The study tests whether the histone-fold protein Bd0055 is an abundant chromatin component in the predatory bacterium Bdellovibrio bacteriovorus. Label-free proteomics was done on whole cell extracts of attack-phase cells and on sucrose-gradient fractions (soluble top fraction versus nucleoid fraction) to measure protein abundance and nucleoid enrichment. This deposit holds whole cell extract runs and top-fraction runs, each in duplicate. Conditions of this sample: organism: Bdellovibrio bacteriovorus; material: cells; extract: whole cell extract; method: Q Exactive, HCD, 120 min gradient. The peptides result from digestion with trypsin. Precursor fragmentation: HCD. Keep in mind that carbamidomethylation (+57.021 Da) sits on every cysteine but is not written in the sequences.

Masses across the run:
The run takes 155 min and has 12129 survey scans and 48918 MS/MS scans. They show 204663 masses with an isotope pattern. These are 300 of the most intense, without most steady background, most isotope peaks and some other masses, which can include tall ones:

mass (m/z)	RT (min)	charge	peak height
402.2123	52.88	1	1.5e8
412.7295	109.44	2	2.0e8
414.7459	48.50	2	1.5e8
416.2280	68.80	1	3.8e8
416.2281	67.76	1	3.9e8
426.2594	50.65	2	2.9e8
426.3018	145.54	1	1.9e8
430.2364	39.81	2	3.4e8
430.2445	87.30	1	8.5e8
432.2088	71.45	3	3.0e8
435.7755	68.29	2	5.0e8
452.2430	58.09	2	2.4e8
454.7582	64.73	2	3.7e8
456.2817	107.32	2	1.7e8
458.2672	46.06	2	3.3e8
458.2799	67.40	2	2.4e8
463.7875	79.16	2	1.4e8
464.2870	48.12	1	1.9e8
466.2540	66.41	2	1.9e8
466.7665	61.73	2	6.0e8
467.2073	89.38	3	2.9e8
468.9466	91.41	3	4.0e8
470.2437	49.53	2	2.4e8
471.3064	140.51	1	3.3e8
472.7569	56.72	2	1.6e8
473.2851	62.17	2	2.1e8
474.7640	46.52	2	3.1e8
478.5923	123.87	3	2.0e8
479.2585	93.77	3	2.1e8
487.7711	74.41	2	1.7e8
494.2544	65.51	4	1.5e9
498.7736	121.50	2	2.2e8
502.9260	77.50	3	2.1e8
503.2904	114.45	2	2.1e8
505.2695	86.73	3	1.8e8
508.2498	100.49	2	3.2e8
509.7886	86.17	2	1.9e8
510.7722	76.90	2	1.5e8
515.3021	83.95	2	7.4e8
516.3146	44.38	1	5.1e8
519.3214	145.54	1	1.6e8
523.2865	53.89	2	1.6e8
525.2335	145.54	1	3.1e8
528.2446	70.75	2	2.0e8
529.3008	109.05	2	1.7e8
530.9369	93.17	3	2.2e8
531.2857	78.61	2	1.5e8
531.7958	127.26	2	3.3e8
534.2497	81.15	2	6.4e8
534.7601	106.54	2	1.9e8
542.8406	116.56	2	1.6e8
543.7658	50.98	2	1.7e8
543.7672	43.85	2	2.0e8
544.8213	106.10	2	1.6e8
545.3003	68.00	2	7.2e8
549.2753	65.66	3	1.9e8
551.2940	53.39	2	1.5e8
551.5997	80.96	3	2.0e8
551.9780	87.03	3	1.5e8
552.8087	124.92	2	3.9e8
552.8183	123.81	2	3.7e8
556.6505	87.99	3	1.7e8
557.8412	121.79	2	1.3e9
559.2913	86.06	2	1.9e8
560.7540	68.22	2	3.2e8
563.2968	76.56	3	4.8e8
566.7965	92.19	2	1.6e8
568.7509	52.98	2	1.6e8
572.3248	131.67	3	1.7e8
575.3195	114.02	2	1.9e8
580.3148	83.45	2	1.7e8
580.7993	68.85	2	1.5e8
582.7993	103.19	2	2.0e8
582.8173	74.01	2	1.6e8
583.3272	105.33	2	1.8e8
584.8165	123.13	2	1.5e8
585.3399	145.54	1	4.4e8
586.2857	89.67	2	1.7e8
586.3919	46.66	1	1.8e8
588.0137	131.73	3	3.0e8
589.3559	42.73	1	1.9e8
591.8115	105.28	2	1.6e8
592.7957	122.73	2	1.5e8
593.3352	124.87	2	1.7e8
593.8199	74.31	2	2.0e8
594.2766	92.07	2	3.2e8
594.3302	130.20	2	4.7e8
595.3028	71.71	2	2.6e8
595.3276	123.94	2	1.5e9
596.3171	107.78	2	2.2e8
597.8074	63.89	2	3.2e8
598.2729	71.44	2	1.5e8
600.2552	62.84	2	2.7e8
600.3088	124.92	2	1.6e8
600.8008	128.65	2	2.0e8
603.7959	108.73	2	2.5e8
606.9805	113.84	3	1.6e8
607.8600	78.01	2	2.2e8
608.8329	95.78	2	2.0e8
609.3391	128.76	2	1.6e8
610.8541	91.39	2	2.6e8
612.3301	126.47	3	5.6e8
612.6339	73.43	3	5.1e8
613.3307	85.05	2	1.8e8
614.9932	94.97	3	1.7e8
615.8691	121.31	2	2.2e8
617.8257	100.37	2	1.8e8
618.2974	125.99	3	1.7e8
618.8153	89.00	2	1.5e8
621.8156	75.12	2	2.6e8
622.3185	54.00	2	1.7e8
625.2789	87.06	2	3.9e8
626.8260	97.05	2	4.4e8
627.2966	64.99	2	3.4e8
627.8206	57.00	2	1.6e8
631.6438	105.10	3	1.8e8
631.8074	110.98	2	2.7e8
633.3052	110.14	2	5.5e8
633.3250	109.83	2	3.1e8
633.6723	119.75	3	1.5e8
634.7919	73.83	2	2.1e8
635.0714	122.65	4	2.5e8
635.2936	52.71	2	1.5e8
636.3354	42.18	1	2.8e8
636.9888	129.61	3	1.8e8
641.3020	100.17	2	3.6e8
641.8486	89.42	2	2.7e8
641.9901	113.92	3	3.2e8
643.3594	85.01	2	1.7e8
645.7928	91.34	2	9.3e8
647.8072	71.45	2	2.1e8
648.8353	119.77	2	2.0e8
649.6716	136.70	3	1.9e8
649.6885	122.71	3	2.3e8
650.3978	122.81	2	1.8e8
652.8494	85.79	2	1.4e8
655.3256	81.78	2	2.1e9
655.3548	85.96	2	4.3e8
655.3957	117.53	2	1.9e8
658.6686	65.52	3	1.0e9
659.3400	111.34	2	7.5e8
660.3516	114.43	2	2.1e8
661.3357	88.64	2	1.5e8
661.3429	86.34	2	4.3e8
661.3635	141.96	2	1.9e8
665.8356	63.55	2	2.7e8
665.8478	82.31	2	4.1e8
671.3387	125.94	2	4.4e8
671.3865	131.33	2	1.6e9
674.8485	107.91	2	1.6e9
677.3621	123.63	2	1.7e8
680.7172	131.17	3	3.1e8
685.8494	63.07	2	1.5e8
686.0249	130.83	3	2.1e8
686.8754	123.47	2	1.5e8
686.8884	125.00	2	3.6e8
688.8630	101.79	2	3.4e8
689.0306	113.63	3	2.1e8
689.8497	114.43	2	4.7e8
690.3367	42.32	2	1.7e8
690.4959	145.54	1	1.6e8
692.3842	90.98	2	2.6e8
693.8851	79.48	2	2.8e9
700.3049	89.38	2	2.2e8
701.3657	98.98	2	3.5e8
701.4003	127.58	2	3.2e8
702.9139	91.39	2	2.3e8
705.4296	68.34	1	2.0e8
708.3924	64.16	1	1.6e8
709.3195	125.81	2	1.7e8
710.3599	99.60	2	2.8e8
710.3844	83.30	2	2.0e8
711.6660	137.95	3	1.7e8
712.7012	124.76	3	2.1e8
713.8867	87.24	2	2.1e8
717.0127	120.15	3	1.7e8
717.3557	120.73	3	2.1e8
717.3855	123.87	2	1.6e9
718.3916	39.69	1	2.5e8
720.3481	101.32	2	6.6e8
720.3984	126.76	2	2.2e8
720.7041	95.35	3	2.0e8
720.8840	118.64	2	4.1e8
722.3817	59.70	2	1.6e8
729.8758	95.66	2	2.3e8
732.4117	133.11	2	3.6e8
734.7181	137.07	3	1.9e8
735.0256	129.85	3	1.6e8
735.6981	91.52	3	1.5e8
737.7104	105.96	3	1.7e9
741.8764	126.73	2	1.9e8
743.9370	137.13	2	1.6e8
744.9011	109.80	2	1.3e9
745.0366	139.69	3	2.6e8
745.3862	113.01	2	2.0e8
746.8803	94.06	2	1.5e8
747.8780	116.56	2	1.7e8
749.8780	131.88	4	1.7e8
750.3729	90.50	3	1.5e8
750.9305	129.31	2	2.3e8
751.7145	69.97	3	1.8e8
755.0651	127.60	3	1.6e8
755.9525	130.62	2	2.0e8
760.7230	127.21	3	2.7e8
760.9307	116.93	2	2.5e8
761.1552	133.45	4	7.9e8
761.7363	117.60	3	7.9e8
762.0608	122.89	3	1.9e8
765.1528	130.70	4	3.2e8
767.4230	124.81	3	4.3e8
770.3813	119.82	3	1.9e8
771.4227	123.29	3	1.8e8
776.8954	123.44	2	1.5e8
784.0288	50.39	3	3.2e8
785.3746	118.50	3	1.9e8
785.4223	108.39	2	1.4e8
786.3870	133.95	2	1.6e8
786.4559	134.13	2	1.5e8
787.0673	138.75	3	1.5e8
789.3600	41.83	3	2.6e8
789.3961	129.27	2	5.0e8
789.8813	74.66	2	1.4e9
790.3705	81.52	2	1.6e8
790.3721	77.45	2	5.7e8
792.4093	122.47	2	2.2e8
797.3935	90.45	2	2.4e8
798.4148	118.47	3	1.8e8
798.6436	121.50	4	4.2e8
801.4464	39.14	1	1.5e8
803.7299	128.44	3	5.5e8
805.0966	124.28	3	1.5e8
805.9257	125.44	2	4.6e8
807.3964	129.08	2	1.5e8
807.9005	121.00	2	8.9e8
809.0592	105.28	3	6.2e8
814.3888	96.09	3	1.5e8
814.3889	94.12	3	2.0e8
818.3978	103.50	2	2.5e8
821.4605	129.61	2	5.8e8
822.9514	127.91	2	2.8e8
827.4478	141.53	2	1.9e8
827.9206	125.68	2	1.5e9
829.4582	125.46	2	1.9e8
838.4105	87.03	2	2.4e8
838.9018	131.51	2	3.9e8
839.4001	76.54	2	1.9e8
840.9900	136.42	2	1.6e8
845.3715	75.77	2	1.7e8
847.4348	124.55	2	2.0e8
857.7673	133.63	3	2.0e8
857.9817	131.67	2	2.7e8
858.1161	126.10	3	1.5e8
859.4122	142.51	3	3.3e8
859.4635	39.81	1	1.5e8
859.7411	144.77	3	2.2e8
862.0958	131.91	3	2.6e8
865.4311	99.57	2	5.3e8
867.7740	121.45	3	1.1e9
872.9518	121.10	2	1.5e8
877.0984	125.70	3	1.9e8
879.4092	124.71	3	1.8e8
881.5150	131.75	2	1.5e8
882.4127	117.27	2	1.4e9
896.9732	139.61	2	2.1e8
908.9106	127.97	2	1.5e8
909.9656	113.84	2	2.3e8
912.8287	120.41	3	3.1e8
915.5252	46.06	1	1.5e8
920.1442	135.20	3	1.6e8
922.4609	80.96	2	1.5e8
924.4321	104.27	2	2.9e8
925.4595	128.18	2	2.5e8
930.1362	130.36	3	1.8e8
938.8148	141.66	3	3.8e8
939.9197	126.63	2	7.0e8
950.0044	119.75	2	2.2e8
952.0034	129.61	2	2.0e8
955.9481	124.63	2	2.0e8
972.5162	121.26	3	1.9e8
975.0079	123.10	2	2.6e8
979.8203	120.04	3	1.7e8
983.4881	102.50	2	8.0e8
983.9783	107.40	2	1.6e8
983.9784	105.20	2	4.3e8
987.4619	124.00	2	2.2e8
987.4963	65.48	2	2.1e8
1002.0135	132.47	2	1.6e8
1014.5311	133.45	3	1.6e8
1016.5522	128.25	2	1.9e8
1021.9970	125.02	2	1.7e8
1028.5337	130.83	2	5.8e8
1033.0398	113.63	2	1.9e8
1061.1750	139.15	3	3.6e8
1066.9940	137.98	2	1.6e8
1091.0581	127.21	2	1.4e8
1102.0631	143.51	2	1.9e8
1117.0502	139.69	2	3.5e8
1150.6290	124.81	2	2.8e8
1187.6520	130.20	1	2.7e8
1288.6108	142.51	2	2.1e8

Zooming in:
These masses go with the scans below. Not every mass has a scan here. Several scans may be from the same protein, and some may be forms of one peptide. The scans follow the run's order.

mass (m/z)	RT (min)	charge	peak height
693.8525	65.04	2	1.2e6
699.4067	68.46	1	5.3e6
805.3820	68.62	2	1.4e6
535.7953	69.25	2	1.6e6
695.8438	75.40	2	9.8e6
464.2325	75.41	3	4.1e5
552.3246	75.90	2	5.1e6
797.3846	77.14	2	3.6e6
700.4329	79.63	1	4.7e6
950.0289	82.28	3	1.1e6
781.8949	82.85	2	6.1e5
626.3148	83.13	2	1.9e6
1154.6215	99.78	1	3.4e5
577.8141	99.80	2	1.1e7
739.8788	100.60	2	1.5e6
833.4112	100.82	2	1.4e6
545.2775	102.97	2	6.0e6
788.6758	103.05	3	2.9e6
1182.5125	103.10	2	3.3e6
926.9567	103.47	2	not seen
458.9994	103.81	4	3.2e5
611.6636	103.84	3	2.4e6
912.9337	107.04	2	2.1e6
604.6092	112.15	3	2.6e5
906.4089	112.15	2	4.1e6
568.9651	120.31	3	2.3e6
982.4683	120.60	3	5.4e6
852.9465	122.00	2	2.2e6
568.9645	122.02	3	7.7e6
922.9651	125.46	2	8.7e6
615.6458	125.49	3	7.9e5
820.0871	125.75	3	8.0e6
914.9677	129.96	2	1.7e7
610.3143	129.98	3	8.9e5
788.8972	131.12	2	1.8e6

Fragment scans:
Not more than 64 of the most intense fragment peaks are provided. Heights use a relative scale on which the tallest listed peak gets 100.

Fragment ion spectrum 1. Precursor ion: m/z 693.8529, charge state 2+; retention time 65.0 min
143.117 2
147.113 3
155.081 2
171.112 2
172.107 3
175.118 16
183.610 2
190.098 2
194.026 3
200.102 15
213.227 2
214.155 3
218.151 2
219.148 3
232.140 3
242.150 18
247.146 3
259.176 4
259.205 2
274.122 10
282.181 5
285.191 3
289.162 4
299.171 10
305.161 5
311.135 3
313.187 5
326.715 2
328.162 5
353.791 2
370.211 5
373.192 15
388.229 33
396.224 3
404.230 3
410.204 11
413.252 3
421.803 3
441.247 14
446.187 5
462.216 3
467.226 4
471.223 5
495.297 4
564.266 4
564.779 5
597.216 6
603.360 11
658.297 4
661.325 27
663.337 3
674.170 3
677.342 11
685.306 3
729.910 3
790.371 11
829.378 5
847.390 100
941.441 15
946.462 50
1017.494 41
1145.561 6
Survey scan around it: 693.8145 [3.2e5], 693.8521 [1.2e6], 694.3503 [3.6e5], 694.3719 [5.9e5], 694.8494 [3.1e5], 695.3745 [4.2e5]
Annotated peaks: 175.118 y1, 232.140 y2, 289.162 y3, 388.229 y4, 661.325 y7, 790.371 y8, 847.390 y9, 946.462 y10, 1017.494 y11, 1145.561 y12, 242.150 b3, 370.211 b4, 441.247 b5, 829.378 y9-H2O, 214.155 a3, 413.252 a5, 143.117 internal-GI-CO, 171.112 internal-GI, 172.107 internal-QA-CO, 200.102 internal-QA, 299.171 internal-GIQ, 313.187 internal-IQA
Putative IDs: {"AGIQAVGEGTDVGGR": "near certain"}
Source protein: Cell wall surface anchor family protein (Bd1334, Q6MNC5)

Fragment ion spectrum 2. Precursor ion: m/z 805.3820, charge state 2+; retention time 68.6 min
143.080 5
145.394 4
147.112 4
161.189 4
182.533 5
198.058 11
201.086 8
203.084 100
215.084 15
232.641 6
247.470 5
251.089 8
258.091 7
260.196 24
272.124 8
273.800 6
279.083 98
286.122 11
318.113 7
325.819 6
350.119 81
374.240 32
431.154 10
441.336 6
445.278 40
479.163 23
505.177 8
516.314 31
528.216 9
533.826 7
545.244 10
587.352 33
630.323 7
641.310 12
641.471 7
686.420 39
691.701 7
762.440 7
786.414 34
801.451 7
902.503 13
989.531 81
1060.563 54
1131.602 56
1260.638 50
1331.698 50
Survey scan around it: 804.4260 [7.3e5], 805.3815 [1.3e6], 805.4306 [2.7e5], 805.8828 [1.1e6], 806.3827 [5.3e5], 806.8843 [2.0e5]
Annotated peaks: 147.112 y1, 260.196 y2, 445.278 y4, 516.314 y5, 587.352 y6, 686.420 y7, 801.451 y8, 902.503 y9, 989.531 y10, 1060.563 y11, 1131.602 y12, 1260.638 y13, 1331.698 y14, 279.083 b2, 350.119 b3, 479.163 b4, 215.084 b2-CH4SO, 286.122 b3-CH4SO, 251.089 a2, 143.080 internal-AA, 201.086 internal-AE, 203.084 internal-MA, 272.124 internal-AEA
Putative IDs: {"M(ox)MAEAASTDVAAGQIK": "toss-up", "MM(ox)AEAASTDVAAGQIK": "toss-up"}
Source protein: Outer membrane protein (Bd2767, Q6MJK8)

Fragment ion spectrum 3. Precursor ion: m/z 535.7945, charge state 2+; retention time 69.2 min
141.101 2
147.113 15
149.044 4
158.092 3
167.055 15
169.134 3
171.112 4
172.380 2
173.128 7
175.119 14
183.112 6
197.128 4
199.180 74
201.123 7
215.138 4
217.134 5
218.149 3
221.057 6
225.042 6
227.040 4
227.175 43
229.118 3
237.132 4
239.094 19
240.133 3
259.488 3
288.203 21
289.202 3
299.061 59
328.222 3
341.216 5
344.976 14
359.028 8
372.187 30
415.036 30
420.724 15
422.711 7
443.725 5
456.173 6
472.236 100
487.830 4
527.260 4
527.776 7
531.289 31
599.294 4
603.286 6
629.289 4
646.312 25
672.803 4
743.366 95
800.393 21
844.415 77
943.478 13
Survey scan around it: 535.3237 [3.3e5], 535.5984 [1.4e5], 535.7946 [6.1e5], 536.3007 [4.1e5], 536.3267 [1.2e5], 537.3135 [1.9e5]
Annotated peaks: 175.119 y1, 288.203 y2, 531.289 y4, 646.312 y5, 743.366 y6, 372.187 y6²⁺, 844.415 y7, 422.711 y7²⁺, 227.175 b2, 328.222 b3, 158.092 y1-NH3, 629.289 y5-NH3, 199.180 a2, 197.128 internal-IT-H2O, 215.138 internal-IT, 456.173 internal-PDNE
Putative IDs: {"LITPDNEIR": "near certain"}
Source protein: Cell wall surface anchor family protein (Bd1334, Q6MNC5)

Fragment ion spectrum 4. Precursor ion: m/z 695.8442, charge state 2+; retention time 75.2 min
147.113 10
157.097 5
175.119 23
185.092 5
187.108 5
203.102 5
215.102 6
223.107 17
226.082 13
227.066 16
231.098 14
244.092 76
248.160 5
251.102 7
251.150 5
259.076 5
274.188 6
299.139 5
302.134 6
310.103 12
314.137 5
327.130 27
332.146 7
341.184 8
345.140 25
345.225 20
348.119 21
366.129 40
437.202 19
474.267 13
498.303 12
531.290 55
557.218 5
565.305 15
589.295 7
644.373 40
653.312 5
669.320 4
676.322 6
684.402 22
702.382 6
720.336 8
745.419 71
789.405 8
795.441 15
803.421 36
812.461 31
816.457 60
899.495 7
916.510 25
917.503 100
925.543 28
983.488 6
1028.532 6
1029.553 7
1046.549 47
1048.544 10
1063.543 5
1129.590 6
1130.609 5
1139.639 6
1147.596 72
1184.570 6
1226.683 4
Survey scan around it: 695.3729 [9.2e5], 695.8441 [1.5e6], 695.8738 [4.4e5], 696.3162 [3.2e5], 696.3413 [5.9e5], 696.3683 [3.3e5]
Annotated peaks: 175.119 y1, 274.188 y2, 345.225 y3, 474.267 y4, 531.290 y5, 644.373 y6, 745.419 y7, 816.457 y8, 917.503 y9, 1046.549 y10, 1147.596 y11, 244.092 b2, 345.140 b3, 899.495 y9-H2O, 1028.532 y10-H2O, 1129.590 y11-H2O, 226.082 b2-H2O, 227.066 b2-NH3, 327.130 b3-H2O, 557.218 b5-H2O, 203.102 internal-TE-CO, 231.098 internal-TE, 302.134 internal-ETA, 314.137 internal-TET-H2O, 332.146 internal-TET
Putative IDs: {"DQTETATLGEAVR": "near certain"}
Source protein: Outer membrane protein (Bd2767, Q6MJK8)

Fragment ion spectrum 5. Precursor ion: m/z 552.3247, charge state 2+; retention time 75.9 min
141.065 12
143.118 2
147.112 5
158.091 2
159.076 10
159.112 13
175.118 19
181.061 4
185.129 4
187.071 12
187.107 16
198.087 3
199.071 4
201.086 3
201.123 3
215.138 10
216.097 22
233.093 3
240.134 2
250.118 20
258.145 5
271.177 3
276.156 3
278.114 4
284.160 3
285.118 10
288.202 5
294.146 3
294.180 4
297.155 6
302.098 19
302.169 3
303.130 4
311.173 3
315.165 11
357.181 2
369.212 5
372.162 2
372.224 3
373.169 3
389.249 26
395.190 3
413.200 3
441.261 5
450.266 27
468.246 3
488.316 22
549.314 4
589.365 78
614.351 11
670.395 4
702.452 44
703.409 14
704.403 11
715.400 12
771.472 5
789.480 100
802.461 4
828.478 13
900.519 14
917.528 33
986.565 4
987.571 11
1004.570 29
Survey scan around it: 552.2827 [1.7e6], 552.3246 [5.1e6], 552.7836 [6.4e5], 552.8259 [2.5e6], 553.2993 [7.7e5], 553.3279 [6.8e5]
Annotated peaks: 175.118 y1, 288.202 y2, 389.249 y3, 488.316 y4, 589.365 y5, 702.452 y6, 789.480 y7, 1004.570 y9, 187.107 b2, 315.165 b3, 715.400 b7, 158.091 y1-NH3, 271.177 y2-NH3, 372.224 y3-NH3, 771.472 y7-H2O, 900.519 y8-NH3, 450.266 y8-H2O²⁺, 986.565 y9-H2O, 297.155 b3-H2O, 159.112 a2, 198.087 internal-SQ-H2O, 201.123 internal-SL, 215.138 internal-LT, 216.097 internal-SQ, 284.160 internal-SLT-H2O, 285.118 internal-SQS-H2O, 302.169 internal-SLT, 303.130 internal-SQS
Putative IDs: {"VSQSLTVTLR": "near certain"}
Source protein: Outer membrane protein (Bd2767, Q6MJK8)

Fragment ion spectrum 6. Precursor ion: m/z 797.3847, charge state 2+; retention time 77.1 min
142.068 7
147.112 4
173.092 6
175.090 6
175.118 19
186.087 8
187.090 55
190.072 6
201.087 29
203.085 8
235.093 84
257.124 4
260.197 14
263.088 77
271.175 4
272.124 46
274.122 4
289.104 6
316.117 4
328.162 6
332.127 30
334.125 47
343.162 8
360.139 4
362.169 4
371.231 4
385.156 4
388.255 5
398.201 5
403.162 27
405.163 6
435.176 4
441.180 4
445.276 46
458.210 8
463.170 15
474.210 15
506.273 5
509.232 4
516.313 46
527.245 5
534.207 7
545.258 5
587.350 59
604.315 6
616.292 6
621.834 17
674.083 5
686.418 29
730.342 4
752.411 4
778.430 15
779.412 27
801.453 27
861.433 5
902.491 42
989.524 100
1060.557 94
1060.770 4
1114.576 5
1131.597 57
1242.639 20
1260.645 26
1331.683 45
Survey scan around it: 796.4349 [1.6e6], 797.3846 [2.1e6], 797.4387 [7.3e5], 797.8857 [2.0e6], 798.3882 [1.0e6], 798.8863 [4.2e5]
Annotated peaks: 147.112 y1, 260.197 y2, 388.255 y3, 445.276 y4, 516.313 y5, 587.350 y6, 686.418 y7, 902.491 y9, 989.524 y10, 1060.557 y11, 1131.597 y12, 1260.645 y13, 1331.683 y14, 263.088 b2, 334.125 b3, 463.170 b4, 534.207 b5, 371.231 y3-NH3, 1114.576 y12-NH3, 1242.639 y13-H2O, 316.117 b3-H2O, 235.093 a2, 173.092 internal-AE-CO, 175.090 internal-MA-CO, 186.087 internal-GQ, 201.087 internal-AE, 203.085 internal-MA, 257.124 internal-AGQ, 272.124 internal-AEA, 328.162 internal-AAGQ, 332.127 internal-MAE, 343.162 internal-AEAA, 403.162 internal-MAEA
Putative IDs: {"MMAEAASTDVAAGQIK": "near certain"}
Source protein: Outer membrane protein (Bd2767, Q6MJK8)

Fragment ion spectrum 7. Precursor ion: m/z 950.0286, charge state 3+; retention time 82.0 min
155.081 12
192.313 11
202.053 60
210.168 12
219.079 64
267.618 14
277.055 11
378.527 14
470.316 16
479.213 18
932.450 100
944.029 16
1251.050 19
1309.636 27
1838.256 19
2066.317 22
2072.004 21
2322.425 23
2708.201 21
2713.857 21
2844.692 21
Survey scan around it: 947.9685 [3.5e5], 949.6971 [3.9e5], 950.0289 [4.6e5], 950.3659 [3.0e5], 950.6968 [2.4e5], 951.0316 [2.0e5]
Annotated peaks: none
Putative IDs: not identified

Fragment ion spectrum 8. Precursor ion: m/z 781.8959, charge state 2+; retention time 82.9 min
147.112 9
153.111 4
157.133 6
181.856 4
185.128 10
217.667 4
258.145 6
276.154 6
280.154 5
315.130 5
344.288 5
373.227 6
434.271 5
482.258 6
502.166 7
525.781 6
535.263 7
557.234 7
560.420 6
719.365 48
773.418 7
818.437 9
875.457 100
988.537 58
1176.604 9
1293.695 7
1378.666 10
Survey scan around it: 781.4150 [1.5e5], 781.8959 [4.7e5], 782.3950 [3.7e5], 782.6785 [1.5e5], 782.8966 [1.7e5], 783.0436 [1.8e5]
Annotated peaks: 719.365 y7, 818.437 y8, 875.457 y9, 988.537 y10, 1176.604 y12, 1378.666 y14, 185.128 b2, 557.234 b6-H2O, 157.133 a2, 258.145 internal-VGT
Putative IDs: {"LASDGMIGVGTTSPTR": "very likely"}
Source protein: Cell wall surface anchor family protein (Bd1334, Q6MNC5)

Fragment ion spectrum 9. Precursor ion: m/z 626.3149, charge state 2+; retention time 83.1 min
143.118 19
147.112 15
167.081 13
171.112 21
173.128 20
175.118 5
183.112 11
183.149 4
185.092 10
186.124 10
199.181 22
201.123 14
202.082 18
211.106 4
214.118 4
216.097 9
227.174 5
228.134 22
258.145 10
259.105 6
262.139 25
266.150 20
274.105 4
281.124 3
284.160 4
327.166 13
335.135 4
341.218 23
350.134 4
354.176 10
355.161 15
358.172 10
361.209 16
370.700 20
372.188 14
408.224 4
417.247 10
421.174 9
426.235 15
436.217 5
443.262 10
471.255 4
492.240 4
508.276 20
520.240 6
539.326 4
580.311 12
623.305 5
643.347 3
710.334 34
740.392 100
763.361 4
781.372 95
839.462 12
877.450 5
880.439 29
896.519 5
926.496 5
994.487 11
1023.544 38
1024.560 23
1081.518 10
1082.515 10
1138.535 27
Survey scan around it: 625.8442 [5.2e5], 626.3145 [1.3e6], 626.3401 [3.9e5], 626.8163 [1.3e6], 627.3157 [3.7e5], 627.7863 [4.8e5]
Annotated peaks: 147.112 y1, 262.139 y2, 361.209 y3, 508.276 y4, 623.305 y5, 710.334 y6, 781.372 y7, 880.439 y8, 994.487 y9, 1081.518 y10, 1138.535 y11, 171.112 b2, 258.145 b3, 372.188 b4, 471.255 b5, 763.361 y7-H2O, 354.176 b4-H2O, 355.161 b4-NH3, 143.118 a2, 443.262 a5, 186.124 internal-NV-CO, 202.082 internal-SN, 214.118 internal-NV, 259.105 internal-GSN, 274.105 internal-ASD, 350.134 internal-SDF, 358.172 internal-GSNV, 421.174 internal-ASDF, 1082.515 y10+i
Putative IDs: {"LGSNVASDFVDK": "near certain"}
Source protein: Cell wall surface anchor family protein (Bd1334, Q6MNC5)
Probable second peptide in the scan: INPSVPPELER/2 at m/z 625.84, with 175.118 y1, 228.134 b2, 417.247 y3, 740.392 y6, 839.462 y7, 926.496 y8, 1023.544 y9

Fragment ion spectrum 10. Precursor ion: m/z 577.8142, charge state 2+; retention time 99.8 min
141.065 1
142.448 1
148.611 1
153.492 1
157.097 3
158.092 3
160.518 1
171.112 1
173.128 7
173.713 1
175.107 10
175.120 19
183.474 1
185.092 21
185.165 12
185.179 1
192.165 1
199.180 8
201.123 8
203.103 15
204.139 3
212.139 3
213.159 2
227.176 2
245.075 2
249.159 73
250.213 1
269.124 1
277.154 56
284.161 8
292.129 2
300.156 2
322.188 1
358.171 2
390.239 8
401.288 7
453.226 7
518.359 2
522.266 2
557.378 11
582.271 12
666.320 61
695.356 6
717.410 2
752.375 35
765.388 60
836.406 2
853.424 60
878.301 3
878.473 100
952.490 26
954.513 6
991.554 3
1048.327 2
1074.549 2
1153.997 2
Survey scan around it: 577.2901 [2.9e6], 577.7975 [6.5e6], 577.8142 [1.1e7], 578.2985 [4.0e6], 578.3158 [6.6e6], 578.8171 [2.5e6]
Annotated peaks: 175.120 y1, 522.266 y4, 666.320 y6, 765.388 y7, 878.473 y8, 991.554 y9, 277.154 b2, 390.239 b3, 158.092 y1-NH3, 358.171 y3-NH3, 249.159 a2, 185.165 internal-IV-CO, 199.180 internal-II-CO, 213.159 internal-IV, 227.176 internal-II, 292.129 internal-SGF
Putative IDs: {"YIIVSGFAER": "near certain"}
Source protein: Outer membrane protein (Bd2767, Q6MJK8)

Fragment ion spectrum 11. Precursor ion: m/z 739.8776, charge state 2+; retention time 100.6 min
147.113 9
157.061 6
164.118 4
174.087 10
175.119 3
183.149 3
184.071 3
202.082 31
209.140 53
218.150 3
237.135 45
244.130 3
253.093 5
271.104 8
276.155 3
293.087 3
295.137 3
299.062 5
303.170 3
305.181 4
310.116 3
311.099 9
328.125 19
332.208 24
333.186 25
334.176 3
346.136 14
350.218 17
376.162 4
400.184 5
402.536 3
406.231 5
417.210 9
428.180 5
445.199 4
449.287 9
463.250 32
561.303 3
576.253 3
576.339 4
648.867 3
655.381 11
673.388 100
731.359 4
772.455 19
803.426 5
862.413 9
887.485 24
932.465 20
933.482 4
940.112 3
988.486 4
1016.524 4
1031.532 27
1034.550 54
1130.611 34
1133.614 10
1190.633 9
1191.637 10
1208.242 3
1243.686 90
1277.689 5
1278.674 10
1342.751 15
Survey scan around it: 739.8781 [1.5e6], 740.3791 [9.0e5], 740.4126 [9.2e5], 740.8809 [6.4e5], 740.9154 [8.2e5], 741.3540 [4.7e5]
Annotated peaks: 147.113 y1, 305.181 y3, 406.231 y4, 463.250 y5, 576.339 y6, 673.388 y7, 772.455 y8, 887.485 y9, 1034.550 y10, 1133.614 y11, 1190.633 y12, 1277.689 y13, 202.082 b2, 346.136 b4, 445.199 b5, 1016.524 b10, 655.381 y7-H2O, 184.071 b2-H2O, 271.104 b3-H2O, 328.125 b4-H2O, 428.180 b5-NH3, 174.087 a2, 417.210 a5, 731.359 p-NH3²⁺, 244.130 internal-SGV, 1191.637 y12+i
Putative IDs: {"NSSGVFDVPIGTGTK": "near certain"}
Source protein: Cell wall surface anchor family protein (Bd1334, Q6MNC5)
Probable second peptide in the scan: HVIVVEEIIDTGR/2 at m/z 740.41, with 175.119 y1, 237.135 b2, 333.186 y3, 350.218 b3, 449.287 b4, 561.303 y5, 803.426 y7, 932.465 y8, 1031.532 y9, 1130.611 y10, 1243.686 y11, 1342.751 y12

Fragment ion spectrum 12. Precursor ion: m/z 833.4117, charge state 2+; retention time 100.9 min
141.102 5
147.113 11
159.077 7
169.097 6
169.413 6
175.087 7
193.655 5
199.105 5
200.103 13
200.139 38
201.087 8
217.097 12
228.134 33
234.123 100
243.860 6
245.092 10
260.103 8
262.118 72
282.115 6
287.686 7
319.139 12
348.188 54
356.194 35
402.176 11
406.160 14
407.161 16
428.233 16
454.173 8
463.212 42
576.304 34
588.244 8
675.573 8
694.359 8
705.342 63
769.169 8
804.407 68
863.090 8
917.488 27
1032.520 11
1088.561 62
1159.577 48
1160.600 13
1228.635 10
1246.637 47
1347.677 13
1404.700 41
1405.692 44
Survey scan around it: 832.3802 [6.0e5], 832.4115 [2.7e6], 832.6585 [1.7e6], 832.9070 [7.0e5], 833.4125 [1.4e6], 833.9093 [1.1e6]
Annotated peaks: 147.113 y1, 348.188 y4, 463.212 y5, 576.304 y6, 705.342 y7, 804.407 y8, 917.488 y9, 1088.561 y11, 1159.577 y12, 1246.637 y13, 1347.677 y14, 1404.700 y15, 262.118 b2, 319.139 b3, 1228.635 y13-H2O, 245.092 b2-NH3, 402.176 b4-H2O, 234.123 a2, 159.077 internal-GT, 200.139 internal-NL-CO, 228.134 internal-NL, 356.194 internal-AGNL, 1405.692 y15+i
Putative IDs: {"NFGTSAGNLVELDGSGK": "near certain"}
Source protein: Cell wall surface anchor family protein (Bd1334, Q6MNC5)

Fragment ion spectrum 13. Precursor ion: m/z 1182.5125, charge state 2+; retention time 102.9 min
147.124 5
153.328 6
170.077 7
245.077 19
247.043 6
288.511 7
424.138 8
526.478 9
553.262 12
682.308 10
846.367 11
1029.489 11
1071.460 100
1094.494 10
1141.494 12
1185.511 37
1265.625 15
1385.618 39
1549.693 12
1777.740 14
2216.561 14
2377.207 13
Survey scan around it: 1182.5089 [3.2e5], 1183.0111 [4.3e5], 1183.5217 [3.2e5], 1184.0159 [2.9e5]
Annotated peaks: 553.262 y4, 682.308 y5, 1071.460 y8, 1185.511 y9, 1385.618 y11, 1777.740 y14, 245.077 b2
Putative IDs: {"EDIQTDNYSLNPEYEYDQK": "very likely"}
Source protein: Outer membrane protein (Bd2767, Q6MJK8)

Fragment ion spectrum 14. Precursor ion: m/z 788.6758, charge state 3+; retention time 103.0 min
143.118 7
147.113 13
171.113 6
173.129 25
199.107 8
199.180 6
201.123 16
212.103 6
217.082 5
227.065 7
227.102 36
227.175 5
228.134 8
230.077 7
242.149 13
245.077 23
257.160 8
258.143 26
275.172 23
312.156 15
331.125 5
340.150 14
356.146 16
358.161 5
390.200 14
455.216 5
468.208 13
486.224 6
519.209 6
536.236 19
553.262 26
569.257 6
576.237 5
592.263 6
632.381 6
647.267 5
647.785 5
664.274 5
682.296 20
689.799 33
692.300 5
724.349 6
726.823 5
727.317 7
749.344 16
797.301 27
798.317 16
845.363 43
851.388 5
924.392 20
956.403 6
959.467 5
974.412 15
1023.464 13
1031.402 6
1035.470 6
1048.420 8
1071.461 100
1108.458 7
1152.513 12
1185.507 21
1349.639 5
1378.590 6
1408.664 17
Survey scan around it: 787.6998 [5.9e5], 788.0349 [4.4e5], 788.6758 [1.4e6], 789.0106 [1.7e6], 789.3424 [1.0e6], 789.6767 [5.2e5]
The same neutral mass as scan 13, in a different charge state and at about the same time. The peaks in common include that scan's b2, y4, y8 and y9.
Annotated peaks: 147.113 y1, 275.172 y2, 390.200 y3, 553.262 y4, 845.363 y6, 974.412 y7, 1071.461 y8, 536.236 y8²⁺, 1185.507 y9, 245.077 b2, 358.161 b3, 486.224 b4, 257.160 y2-H2O, 258.143 y2-NH3, 956.403 y7-H2O, 227.065 b2-H2O, 340.150 b3-H2O, 468.208 b4-H2O, 569.257 b5-H2O, 1048.420 b9-H2O, 217.082 a2, 173.129 internal-SL-CO, 199.107 internal-PE-CO, 201.123 internal-SL, 212.103 internal-NP, 227.102 internal-PE, 228.134 internal-LN, 230.077 internal-DN, 242.149 internal-IQ, 331.125 internal-TDN, 519.209 internal-PEYE, 797.301 internal-PEYEYD
Putative IDs: {"EDIQTDNYSLNPEYEYDQK": "near certain"}
Source protein: Outer membrane protein (Bd2767, Q6MJK8)

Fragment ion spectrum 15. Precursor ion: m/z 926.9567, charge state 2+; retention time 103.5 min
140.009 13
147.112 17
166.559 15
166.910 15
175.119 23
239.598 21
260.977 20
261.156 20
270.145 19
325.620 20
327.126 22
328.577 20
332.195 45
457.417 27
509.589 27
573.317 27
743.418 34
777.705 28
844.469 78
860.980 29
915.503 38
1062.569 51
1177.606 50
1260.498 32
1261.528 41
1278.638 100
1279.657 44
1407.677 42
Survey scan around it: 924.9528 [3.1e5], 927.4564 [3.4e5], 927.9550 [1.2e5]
Annotated peaks: 175.119 y1, 573.317 y5, 743.418 y7, 844.469 y8, 915.503 y9, 1062.569 y10, 1177.606 y11, 1278.638 y12, 1407.677 y13, 270.145 b3-H2O
Putative IDs: {"ISSSAETDFATAVNGNLR": "near certain"}
Source protein: Cell wall surface anchor family protein (Bd1334, Q6MNC5)

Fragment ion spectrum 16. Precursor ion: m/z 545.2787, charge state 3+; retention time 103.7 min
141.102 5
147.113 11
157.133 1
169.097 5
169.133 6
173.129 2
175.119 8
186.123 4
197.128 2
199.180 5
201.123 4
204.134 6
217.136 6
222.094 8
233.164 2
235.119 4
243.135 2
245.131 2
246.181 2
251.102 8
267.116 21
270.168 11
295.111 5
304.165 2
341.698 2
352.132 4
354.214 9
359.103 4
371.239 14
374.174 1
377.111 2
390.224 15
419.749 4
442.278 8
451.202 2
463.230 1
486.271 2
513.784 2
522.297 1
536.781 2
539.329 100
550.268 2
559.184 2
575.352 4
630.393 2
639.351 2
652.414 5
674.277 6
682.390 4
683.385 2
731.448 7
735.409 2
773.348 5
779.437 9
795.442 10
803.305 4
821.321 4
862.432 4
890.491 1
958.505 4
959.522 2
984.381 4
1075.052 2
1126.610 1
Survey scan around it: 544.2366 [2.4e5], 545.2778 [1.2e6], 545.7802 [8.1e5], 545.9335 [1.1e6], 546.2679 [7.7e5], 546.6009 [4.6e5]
Annotated peaks: none
Putative IDs: unknown
A peptide near this m/z would explain some peaks: LMEACDTYIPAPVR/3 at m/z 545.93, with 175.119 y1, 245.131 b2, 371.239 y3, 374.174 b3, 442.278 y4, 539.329 y5, 652.414 y6, 821.321 b7, 984.381 b8

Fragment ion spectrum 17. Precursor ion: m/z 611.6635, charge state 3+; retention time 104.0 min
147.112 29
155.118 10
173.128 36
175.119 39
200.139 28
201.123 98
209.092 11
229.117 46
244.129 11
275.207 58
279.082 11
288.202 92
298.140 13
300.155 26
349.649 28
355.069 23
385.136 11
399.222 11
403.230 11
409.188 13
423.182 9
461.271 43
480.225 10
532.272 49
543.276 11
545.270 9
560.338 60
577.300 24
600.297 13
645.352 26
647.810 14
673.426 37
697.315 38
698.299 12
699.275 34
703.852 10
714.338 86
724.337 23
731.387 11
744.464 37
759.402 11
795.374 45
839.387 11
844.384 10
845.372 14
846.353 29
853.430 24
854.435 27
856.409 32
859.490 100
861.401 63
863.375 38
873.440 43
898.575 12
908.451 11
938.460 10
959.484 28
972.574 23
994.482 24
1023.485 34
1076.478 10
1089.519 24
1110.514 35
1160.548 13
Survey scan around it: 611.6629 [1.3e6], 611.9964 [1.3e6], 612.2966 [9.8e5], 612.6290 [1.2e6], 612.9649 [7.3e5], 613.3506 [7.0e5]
Annotated peaks: 147.112 y1, 275.207 y2, 461.271 y4, 560.338 y5, 673.426 y6, 744.464 y7, 859.490 y8, 972.574 y9, 543.276 b5, 600.297 b6, 714.338 b7, 861.401 b8, 1089.519 b10, 545.270 b10²⁺, 1160.548 b11, 697.315 b7-NH3, 844.384 b8-NH3, 300.155 internal-LDA, 399.222 internal-DALV
Putative IDs: {"KVEDAGNFLDALVADKK": "near certain"}
Source protein: Outer membrane protein (Bd2767, Q6MJK8)
Probable second peptide in the scan: QFTHSDFVNNLEDLR/3 at m/z 612.29, with 175.119 y1, 288.202 y2, 403.230 y3, 532.272 y4, 645.352 y5, 759.402 y6, 873.440 y7, 1076.478 b9

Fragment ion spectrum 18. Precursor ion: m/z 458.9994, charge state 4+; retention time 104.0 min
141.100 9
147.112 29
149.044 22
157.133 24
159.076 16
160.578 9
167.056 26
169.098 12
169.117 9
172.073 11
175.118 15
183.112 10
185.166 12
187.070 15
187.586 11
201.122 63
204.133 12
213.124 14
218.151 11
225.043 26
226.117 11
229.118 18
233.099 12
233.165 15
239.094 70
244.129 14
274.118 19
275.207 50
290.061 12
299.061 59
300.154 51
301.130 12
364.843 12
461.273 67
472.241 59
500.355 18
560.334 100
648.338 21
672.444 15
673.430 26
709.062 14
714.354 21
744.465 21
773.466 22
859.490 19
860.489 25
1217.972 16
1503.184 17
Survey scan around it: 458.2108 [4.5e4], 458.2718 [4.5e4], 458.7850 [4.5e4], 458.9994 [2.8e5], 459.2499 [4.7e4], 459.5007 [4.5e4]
The same neutral mass as scan 17, in a different charge state and at about the same time. The peaks in common include that scan's b7, y1, y2, y4, y5, y6, y7 and y8.
Annotated peaks: 147.112 y1, 275.207 y2, 461.273 y4, 560.334 y5, 673.430 y6, 744.465 y7, 859.490 y8, 472.241 b4, 714.354 b7, 300.154 internal-LDA
Putative IDs: {"KVEDAGNFLDALVADKK": "near certain"}
Source protein: Outer membrane protein (Bd2767, Q6MJK8)

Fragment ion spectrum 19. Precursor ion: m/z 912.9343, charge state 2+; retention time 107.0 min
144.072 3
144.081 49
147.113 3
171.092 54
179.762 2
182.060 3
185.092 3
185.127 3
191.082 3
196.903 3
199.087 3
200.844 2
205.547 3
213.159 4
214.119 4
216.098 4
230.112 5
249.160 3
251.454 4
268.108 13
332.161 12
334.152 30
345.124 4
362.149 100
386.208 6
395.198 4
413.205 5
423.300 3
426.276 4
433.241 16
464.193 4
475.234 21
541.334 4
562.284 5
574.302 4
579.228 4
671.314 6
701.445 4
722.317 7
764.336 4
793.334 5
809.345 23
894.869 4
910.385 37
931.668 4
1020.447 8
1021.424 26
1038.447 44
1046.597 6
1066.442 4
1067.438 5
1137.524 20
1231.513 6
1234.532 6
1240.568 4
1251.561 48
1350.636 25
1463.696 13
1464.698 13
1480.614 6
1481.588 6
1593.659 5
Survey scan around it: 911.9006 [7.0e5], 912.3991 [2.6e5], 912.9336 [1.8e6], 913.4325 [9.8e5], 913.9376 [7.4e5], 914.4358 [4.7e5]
Annotated peaks: 147.113 y1, 464.193 y4, 1038.447 y9, 1137.524 y10, 1251.561 y11, 1350.636 y12, 230.112 b2, 1020.447 y9-H2O, 1021.424 y9-NH3, 1234.532 y11-NH3
Putative IDs: {"TQTSGVNVSSLTWDSDK": "likely"}
Source protein: a variant or close relative of Outer membrane protein (Bd2767, Q6MJK8), if the peptide is right

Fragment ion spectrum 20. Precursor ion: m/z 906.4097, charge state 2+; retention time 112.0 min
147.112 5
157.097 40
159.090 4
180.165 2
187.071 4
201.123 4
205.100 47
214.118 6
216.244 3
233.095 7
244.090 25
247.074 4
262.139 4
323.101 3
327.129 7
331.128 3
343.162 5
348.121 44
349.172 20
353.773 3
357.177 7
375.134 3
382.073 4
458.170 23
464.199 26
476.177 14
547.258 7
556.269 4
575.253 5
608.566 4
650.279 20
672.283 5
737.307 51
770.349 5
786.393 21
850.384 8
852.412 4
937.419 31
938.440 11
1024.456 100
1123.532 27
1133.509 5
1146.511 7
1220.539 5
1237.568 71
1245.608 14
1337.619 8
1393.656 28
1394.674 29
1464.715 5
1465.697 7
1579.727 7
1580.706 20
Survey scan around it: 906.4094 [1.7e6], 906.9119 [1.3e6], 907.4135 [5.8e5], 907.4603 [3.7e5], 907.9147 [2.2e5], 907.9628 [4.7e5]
Annotated peaks: 147.112 y1, 262.139 y2, 349.172 y3, 464.199 y4, 650.279 y5, 737.307 y6, 850.384 y7, 937.419 y8, 1024.456 y9, 1123.532 y10, 1237.568 y11, 1393.656 y13, 1464.715 y14, 1579.727 y15, 233.095 b2, 348.121 b3, 476.177 b5, 575.253 b6, 1220.539 y11-NH3, 458.170 b5-H2O, 770.349 b8-H2O, 205.100 a2, 157.097 internal-GV, 187.071 internal-DA, 201.123 internal-SL, 214.118 internal-VN, 244.090 internal-DAG, 247.074 internal-MD, 343.162 internal-DAGV, 375.134 internal-MDAG, 159.090 imm(W)
Putative IDs: {"TMDAGVNVSSLSWDSDK": "near certain"}
Source protein: Outer membrane protein (Bd2767, Q6MJK8)

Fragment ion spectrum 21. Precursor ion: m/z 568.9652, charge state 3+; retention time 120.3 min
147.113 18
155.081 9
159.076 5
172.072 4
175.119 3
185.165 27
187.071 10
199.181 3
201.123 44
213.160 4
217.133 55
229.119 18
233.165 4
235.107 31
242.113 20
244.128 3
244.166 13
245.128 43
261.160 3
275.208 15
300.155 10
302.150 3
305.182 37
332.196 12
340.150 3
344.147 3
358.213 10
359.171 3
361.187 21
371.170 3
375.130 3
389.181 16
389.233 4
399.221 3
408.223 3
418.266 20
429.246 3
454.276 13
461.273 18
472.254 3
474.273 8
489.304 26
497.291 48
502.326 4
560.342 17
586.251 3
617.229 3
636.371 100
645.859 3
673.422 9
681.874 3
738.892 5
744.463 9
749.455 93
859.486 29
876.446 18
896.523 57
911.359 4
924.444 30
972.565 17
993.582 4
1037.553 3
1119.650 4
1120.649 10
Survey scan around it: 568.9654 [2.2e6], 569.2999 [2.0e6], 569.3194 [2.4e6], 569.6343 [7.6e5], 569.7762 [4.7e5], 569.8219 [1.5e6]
Relative to scan 18, the neutral mass is about 128.09 Da lighter. Shared peaks include that scan's y1, y2, y4, y5, y6, y7 and y8. Moved by the same mass: scan 18's b4 to 344.147 (b3 here), b7 to 586.251 (b6 here).
Annotated peaks: 147.113 y1, 275.208 y2, 461.273 y4, 560.342 y5, 673.422 y6, 744.463 y7, 859.486 y8, 972.565 y9, 1119.650 y10, 645.859 y12²⁺, 738.892 y14²⁺, 229.119 b2, 344.147 b3, 586.251 b6, 201.123 a2, 300.155 internal-LDA, 399.221 internal-DALV
Putative IDs: {"VEDAGNFLDALVADKK": "near certain"}
Source protein: Outer membrane protein (Bd2767, Q6MJK8)
Probable second peptide in the scan: SGPFIFAISAK/2 at m/z 569.32, with 242.113 b3, 305.182 y3, 389.181 b4, 418.266 y4, 489.304 y5, 636.371 y6, 749.455 y7, 896.523 y8, 993.582 y9

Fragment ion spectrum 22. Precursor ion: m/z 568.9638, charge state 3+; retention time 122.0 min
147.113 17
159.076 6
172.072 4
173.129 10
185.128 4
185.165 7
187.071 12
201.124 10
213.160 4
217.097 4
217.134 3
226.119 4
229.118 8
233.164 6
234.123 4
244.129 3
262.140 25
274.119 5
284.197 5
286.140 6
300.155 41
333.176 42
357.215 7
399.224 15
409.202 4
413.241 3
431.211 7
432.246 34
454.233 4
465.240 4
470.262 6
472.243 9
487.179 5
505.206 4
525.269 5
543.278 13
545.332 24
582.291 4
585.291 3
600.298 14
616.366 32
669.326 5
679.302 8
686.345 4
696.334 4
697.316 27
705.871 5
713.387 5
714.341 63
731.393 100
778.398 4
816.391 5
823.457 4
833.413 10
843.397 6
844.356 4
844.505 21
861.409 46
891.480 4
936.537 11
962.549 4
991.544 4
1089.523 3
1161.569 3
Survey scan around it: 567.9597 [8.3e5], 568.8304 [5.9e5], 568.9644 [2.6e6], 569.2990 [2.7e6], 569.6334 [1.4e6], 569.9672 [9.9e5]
Compared with scan 18, this peptide measures about 128.10 Da lighter. The peaks in common include scan 18's b4, b7 and y1. Moved by the same mass: that scan's y4 to 333.176 (y3 here), y5 to 432.246 (y4 here), y6 to 545.332 (y5 here), y7 to 616.366 (y6 here), y8 to 731.393 (y7 here).
Annotated peaks: 147.113 y1, 262.140 y2, 333.176 y3, 432.246 y4, 545.332 y5, 616.366 y6, 731.393 y7, 991.544 y9, 357.215 b3, 472.243 b4, 543.278 b5, 600.298 b6, 714.341 b7, 861.409 b8, 431.211 b8²⁺, 1089.523 b10, 244.129 y2-H2O, 713.387 y7-H2O, 454.233 b4-H2O, 525.269 b5-H2O, 582.291 b6-H2O, 696.334 b7-H2O, 697.316 b7-NH3, 843.397 b8-H2O, 686.345 a7, 833.413 a8, 159.076 internal-DA-CO, 172.072 internal-GN, 185.128 internal-AL, 185.165 internal-LV-CO, 187.071 internal-DA, 201.124 internal-VE-CO, 213.160 internal-LV, 229.118 internal-VE, 284.197 internal-ALV, 286.140 internal-VAD, 300.155 internal-LDA, 399.224 internal-DALV, 413.241 internal-LDAL
Putative IDs: {"KVEDAGNFLDALVADK": "near certain"}
Source protein: Outer membrane protein (Bd2767, Q6MJK8)

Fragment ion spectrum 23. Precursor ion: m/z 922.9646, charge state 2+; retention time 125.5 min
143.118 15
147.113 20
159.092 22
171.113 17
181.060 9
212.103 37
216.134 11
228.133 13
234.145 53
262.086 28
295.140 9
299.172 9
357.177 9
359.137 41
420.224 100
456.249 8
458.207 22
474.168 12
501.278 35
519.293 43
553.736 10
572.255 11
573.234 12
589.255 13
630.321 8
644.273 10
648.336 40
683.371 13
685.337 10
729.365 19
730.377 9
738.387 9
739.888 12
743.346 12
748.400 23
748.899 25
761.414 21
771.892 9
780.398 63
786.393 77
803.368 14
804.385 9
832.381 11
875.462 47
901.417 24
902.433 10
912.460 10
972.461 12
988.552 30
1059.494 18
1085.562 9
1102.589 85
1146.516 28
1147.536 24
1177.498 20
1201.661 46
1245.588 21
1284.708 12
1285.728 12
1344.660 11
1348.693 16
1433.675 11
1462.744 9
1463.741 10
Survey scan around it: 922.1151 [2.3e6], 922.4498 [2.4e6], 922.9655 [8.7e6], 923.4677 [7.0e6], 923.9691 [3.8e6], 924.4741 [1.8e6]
Annotated peaks: 147.113 y1, 234.145 y2, 420.224 y3, 519.293 y4, 648.336 y5, 761.414 y6, 875.462 y7, 988.552 y8, 1102.589 y9, 1201.661 y10, 1348.693 y11, 1462.744 y12, 780.398 y13²⁺, 171.113 b2, 644.273 b6, 743.346 b7, 216.134 y2-H2O, 501.278 y4-H2O, 630.321 y5-H2O, 1085.562 y9-NH3, 748.400 y13-CH4SO²⁺, 771.892 y13-NH3²⁺, 143.118 a2, 212.103 internal-PN, 228.133 internal-NL, 262.086 internal-NM(ox), 357.177 internal-NIE, 359.137 internal-PNM(ox), 456.249 internal-NIEV, 458.207 internal-PNM(ox)V, 474.168 internal-DPNM(ox), 685.337 internal-PNM(ox)VNL, 159.092 imm(W), 748.899 y13-CH4SO²⁺+i, 1463.741 y12+i
Putative IDs: {"GLDPNM(ox)VNLNIEVWSK": "near certain"}
Source protein: Outer membrane protein (Bd2767, Q6MJK8)

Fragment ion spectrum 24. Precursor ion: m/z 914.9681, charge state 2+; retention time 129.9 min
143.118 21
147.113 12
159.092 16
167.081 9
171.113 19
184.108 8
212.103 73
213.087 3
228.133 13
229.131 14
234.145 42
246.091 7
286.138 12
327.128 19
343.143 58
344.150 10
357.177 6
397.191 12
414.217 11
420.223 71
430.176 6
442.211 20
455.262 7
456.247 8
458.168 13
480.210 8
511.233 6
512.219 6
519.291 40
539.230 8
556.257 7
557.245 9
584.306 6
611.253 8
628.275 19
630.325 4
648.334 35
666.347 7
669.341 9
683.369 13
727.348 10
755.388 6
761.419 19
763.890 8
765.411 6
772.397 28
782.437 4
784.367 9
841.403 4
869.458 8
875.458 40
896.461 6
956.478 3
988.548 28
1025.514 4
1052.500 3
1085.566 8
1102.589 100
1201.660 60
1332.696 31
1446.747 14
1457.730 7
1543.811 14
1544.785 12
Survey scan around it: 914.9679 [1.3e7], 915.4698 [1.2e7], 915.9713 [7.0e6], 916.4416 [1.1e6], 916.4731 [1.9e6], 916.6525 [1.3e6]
Against scan 23, the neutral mass is about 15.99 Da lighter. Shared peaks include that scan's y3, y4, y5, y6, y7, y8, y9 and y10. Shifted by that mass, divided by the ion's charge: scan 23's b6 to 628.275, b7 to 727.348, y11 to 1332.696, y12 to 1446.747, y13²⁺ to 772.397.
Annotated peaks: 147.113 y1, 234.145 y2, 420.223 y3, 519.291 y4, 648.334 y5, 761.419 y6, 875.458 y7, 988.548 y8, 1102.589 y9, 1201.660 y10, 1332.696 y11, 1446.747 y12, 1543.811 y13, 772.397 y13²⁺, 171.113 b2, 286.138 b3, 628.275 b6, 727.348 b7, 630.325 y5-H2O, 1085.566 y9-NH3, 763.890 y13-NH3²⁺, 480.210 b5-NH3, 611.253 b6-NH3, 143.118 a2, 184.108 internal-PN-CO, 212.103 internal-PN, 213.087 internal-DP, 228.133 internal-NL, 246.091 internal-NM, 327.128 internal-DPN, 343.143 internal-PNM, 357.177 internal-NIE, 442.211 internal-PNMV, 455.262 internal-NLNI, 456.247 internal-NIEV, 458.168 internal-DPNM, 556.257 internal-PNMVN, 669.341 internal-PNMVNL, 159.092 imm(W)
Putative IDs: {"GLDPNMVNLNIEVWSK": "near certain"}
Source protein: Outer membrane protein (Bd2767, Q6MJK8)

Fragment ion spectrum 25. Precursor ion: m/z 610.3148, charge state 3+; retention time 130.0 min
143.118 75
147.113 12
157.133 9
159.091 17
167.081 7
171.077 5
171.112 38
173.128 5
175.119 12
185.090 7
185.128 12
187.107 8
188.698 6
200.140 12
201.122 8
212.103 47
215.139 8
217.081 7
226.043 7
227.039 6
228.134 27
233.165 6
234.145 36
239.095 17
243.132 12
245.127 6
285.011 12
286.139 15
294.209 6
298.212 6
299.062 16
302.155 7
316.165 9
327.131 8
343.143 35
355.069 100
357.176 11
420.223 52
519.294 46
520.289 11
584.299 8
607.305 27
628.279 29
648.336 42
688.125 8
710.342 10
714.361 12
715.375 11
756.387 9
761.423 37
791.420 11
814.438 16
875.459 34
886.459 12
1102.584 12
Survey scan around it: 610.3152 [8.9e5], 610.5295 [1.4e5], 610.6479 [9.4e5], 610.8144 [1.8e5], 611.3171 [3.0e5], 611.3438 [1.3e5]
The same neutral mass as scan 24, at another charge and at about the same time. Recurring here: scan 24's y1, y2, y3, y4, y5, y6, y7 and y9.
Annotated peaks: 147.113 y1, 234.145 y2, 420.223 y3, 519.294 y4, 648.336 y5, 761.423 y6, 875.459 y7, 1102.584 y9, 886.459 y15²⁺, 171.112 b2, 286.139 b3, 628.279 b6, 143.118 a2, 200.140 internal-NL-CO, 212.103 internal-PN, 215.139 internal-IE-CO, 228.134 internal-NL, 243.132 internal-IE, 327.131 internal-DPN, 343.143 internal-PNM, 357.176 internal-NIE, 159.091 imm(W)
Putative IDs: {"GLDPNMVNLNIEVWSK": "near certain"}
Source protein: Outer membrane protein (Bd2767, Q6MJK8)

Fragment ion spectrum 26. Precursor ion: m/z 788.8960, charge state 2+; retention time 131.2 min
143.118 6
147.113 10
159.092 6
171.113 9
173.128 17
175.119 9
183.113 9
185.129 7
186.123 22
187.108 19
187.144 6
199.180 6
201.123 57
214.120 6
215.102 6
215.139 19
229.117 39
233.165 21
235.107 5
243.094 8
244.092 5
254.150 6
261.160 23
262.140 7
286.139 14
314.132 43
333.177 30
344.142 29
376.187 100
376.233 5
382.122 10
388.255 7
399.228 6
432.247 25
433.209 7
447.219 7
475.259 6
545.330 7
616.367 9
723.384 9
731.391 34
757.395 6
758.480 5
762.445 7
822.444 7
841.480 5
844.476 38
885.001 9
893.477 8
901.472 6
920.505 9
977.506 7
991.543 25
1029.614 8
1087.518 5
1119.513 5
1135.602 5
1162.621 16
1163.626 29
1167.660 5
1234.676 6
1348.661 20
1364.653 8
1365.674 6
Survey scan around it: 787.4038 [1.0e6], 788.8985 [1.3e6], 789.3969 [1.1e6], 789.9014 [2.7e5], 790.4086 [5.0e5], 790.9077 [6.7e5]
Relative to scan 22, the neutral mass is about 128.09 Da lighter. Recurring here: that scan's y1, y2, y3, y4, y5, y6, y7 and y9. Moved by the same mass: scan 22's b3 to 229.117 (b2 here), b4 to 344.142 (b3 here).
Annotated peaks: 147.113 y1, 262.140 y2, 333.177 y3, 432.247 y4, 545.330 y5, 616.367 y6, 731.391 y7, 844.476 y8, 991.543 y9, 1162.621 y11, 1348.661 y13, 229.117 b2, 344.142 b3, 201.123 a2, 244.092 internal-DAG, 286.139 internal-VAD, 376.187 internal-FLD
Putative IDs: {"VEDAGNFLDALVADK": "near certain"}
Source protein: Outer membrane protein (Bd2767, Q6MJK8)

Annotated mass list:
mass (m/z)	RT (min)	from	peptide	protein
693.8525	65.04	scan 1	AGIQAVGEGTDVGGR	Cell wall surface anchor family protein (Q6MNC5)
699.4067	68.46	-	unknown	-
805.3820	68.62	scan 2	M(ox)MAEAASTDVAAGQIK (site uncertain)	Outer membrane protein (Q6MJK8)
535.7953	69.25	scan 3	LITPDNEIR	Cell wall surface anchor family protein (Q6MNC5)
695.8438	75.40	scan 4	DQTETATLGEAVR	Outer membrane protein (Q6MJK8)
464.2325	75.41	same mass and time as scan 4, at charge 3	DQTETATLGEAVR	Outer membrane protein (Q6MJK8)
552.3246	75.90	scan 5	VSQSLTVTLR	Outer membrane protein (Q6MJK8)
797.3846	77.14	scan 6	MMAEAASTDVAAGQIK	Outer membrane protein (Q6MJK8)
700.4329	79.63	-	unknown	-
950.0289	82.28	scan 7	unknown	-
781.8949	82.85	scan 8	LASDGMIGVGTTSPTR	Cell wall surface anchor family protein (Q6MNC5)
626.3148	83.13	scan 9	LGSNVASDFVDK	Cell wall surface anchor family protein (Q6MNC5)
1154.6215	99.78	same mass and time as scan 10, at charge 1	YIIVSGFAER	Outer membrane protein (Q6MJK8)
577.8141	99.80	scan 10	YIIVSGFAER	Outer membrane protein (Q6MJK8)
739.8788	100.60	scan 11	NSSGVFDVPIGTGTK	Cell wall surface anchor family protein (Q6MNC5)
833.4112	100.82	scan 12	NFGTSAGNLVELDGSGK	Cell wall surface anchor family protein (Q6MNC5)
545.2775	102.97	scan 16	unknown	-
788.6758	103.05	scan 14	EDIQTDNYSLNPEYEYDQK	Outer membrane protein (Q6MJK8)
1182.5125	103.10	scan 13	EDIQTDNYSLNPEYEYDQK	Outer membrane protein (Q6MJK8)
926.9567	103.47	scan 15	ISSSAETDFATAVNGNLR	Cell wall surface anchor family protein (Q6MNC5)
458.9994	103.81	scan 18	KVEDAGNFLDALVADKK	Outer membrane protein (Q6MJK8)
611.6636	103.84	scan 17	KVEDAGNFLDALVADKK	Outer membrane protein (Q6MJK8)
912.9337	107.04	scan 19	TQTSGVNVSSLTWDSDK (uncertain)	a variant or close relative of Outer membrane protein (Q6MJK8), if the peptide is right
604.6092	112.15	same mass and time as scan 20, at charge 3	TMDAGVNVSSLSWDSDK	Outer membrane protein (Q6MJK8)
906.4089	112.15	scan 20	TMDAGVNVSSLSWDSDK	Outer membrane protein (Q6MJK8)
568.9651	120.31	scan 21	VEDAGNFLDALVADKK	Outer membrane protein (Q6MJK8)
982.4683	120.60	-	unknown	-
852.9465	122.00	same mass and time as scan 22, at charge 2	KVEDAGNFLDALVADK	Outer membrane protein (Q6MJK8)
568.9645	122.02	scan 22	KVEDAGNFLDALVADK	Outer membrane protein (Q6MJK8)
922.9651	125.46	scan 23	GLDPNM(ox)VNLNIEVWSK	Outer membrane protein (Q6MJK8)
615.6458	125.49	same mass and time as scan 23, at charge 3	GLDPNM(ox)VNLNIEVWSK	Outer membrane protein (Q6MJK8)
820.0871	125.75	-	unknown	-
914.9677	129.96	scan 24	GLDPNMVNLNIEVWSK	Outer membrane protein (Q6MJK8)
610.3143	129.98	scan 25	GLDPNMVNLNIEVWSK	Outer membrane protein (Q6MJK8)
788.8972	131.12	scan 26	VEDAGNFLDALVADK	Outer membrane protein (Q6MJK8)

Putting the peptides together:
- Scans 1, 3, 8, 9, 11, 12 and 15: 7 peptides of Cell wall surface anchor family protein (Bd1334, Q6MNC5). These scans cover residues 71-85, 135-143, 160-171, 582-598, 732-747, 816-833 and 881-895 of its 1151 residues.
- Scans 2, 4, 5, 6, 10, 13, 14, 17, 18, 20, 21, 22, 23, 24, 25 and 26: 11 peptides of Outer membrane protein (Bd2767, Q6MJK8). These scans cover residues 67-92, 122-140, 151-194, 196-208 and 253-268 of its 280 residues. Scan 19 may belong here too.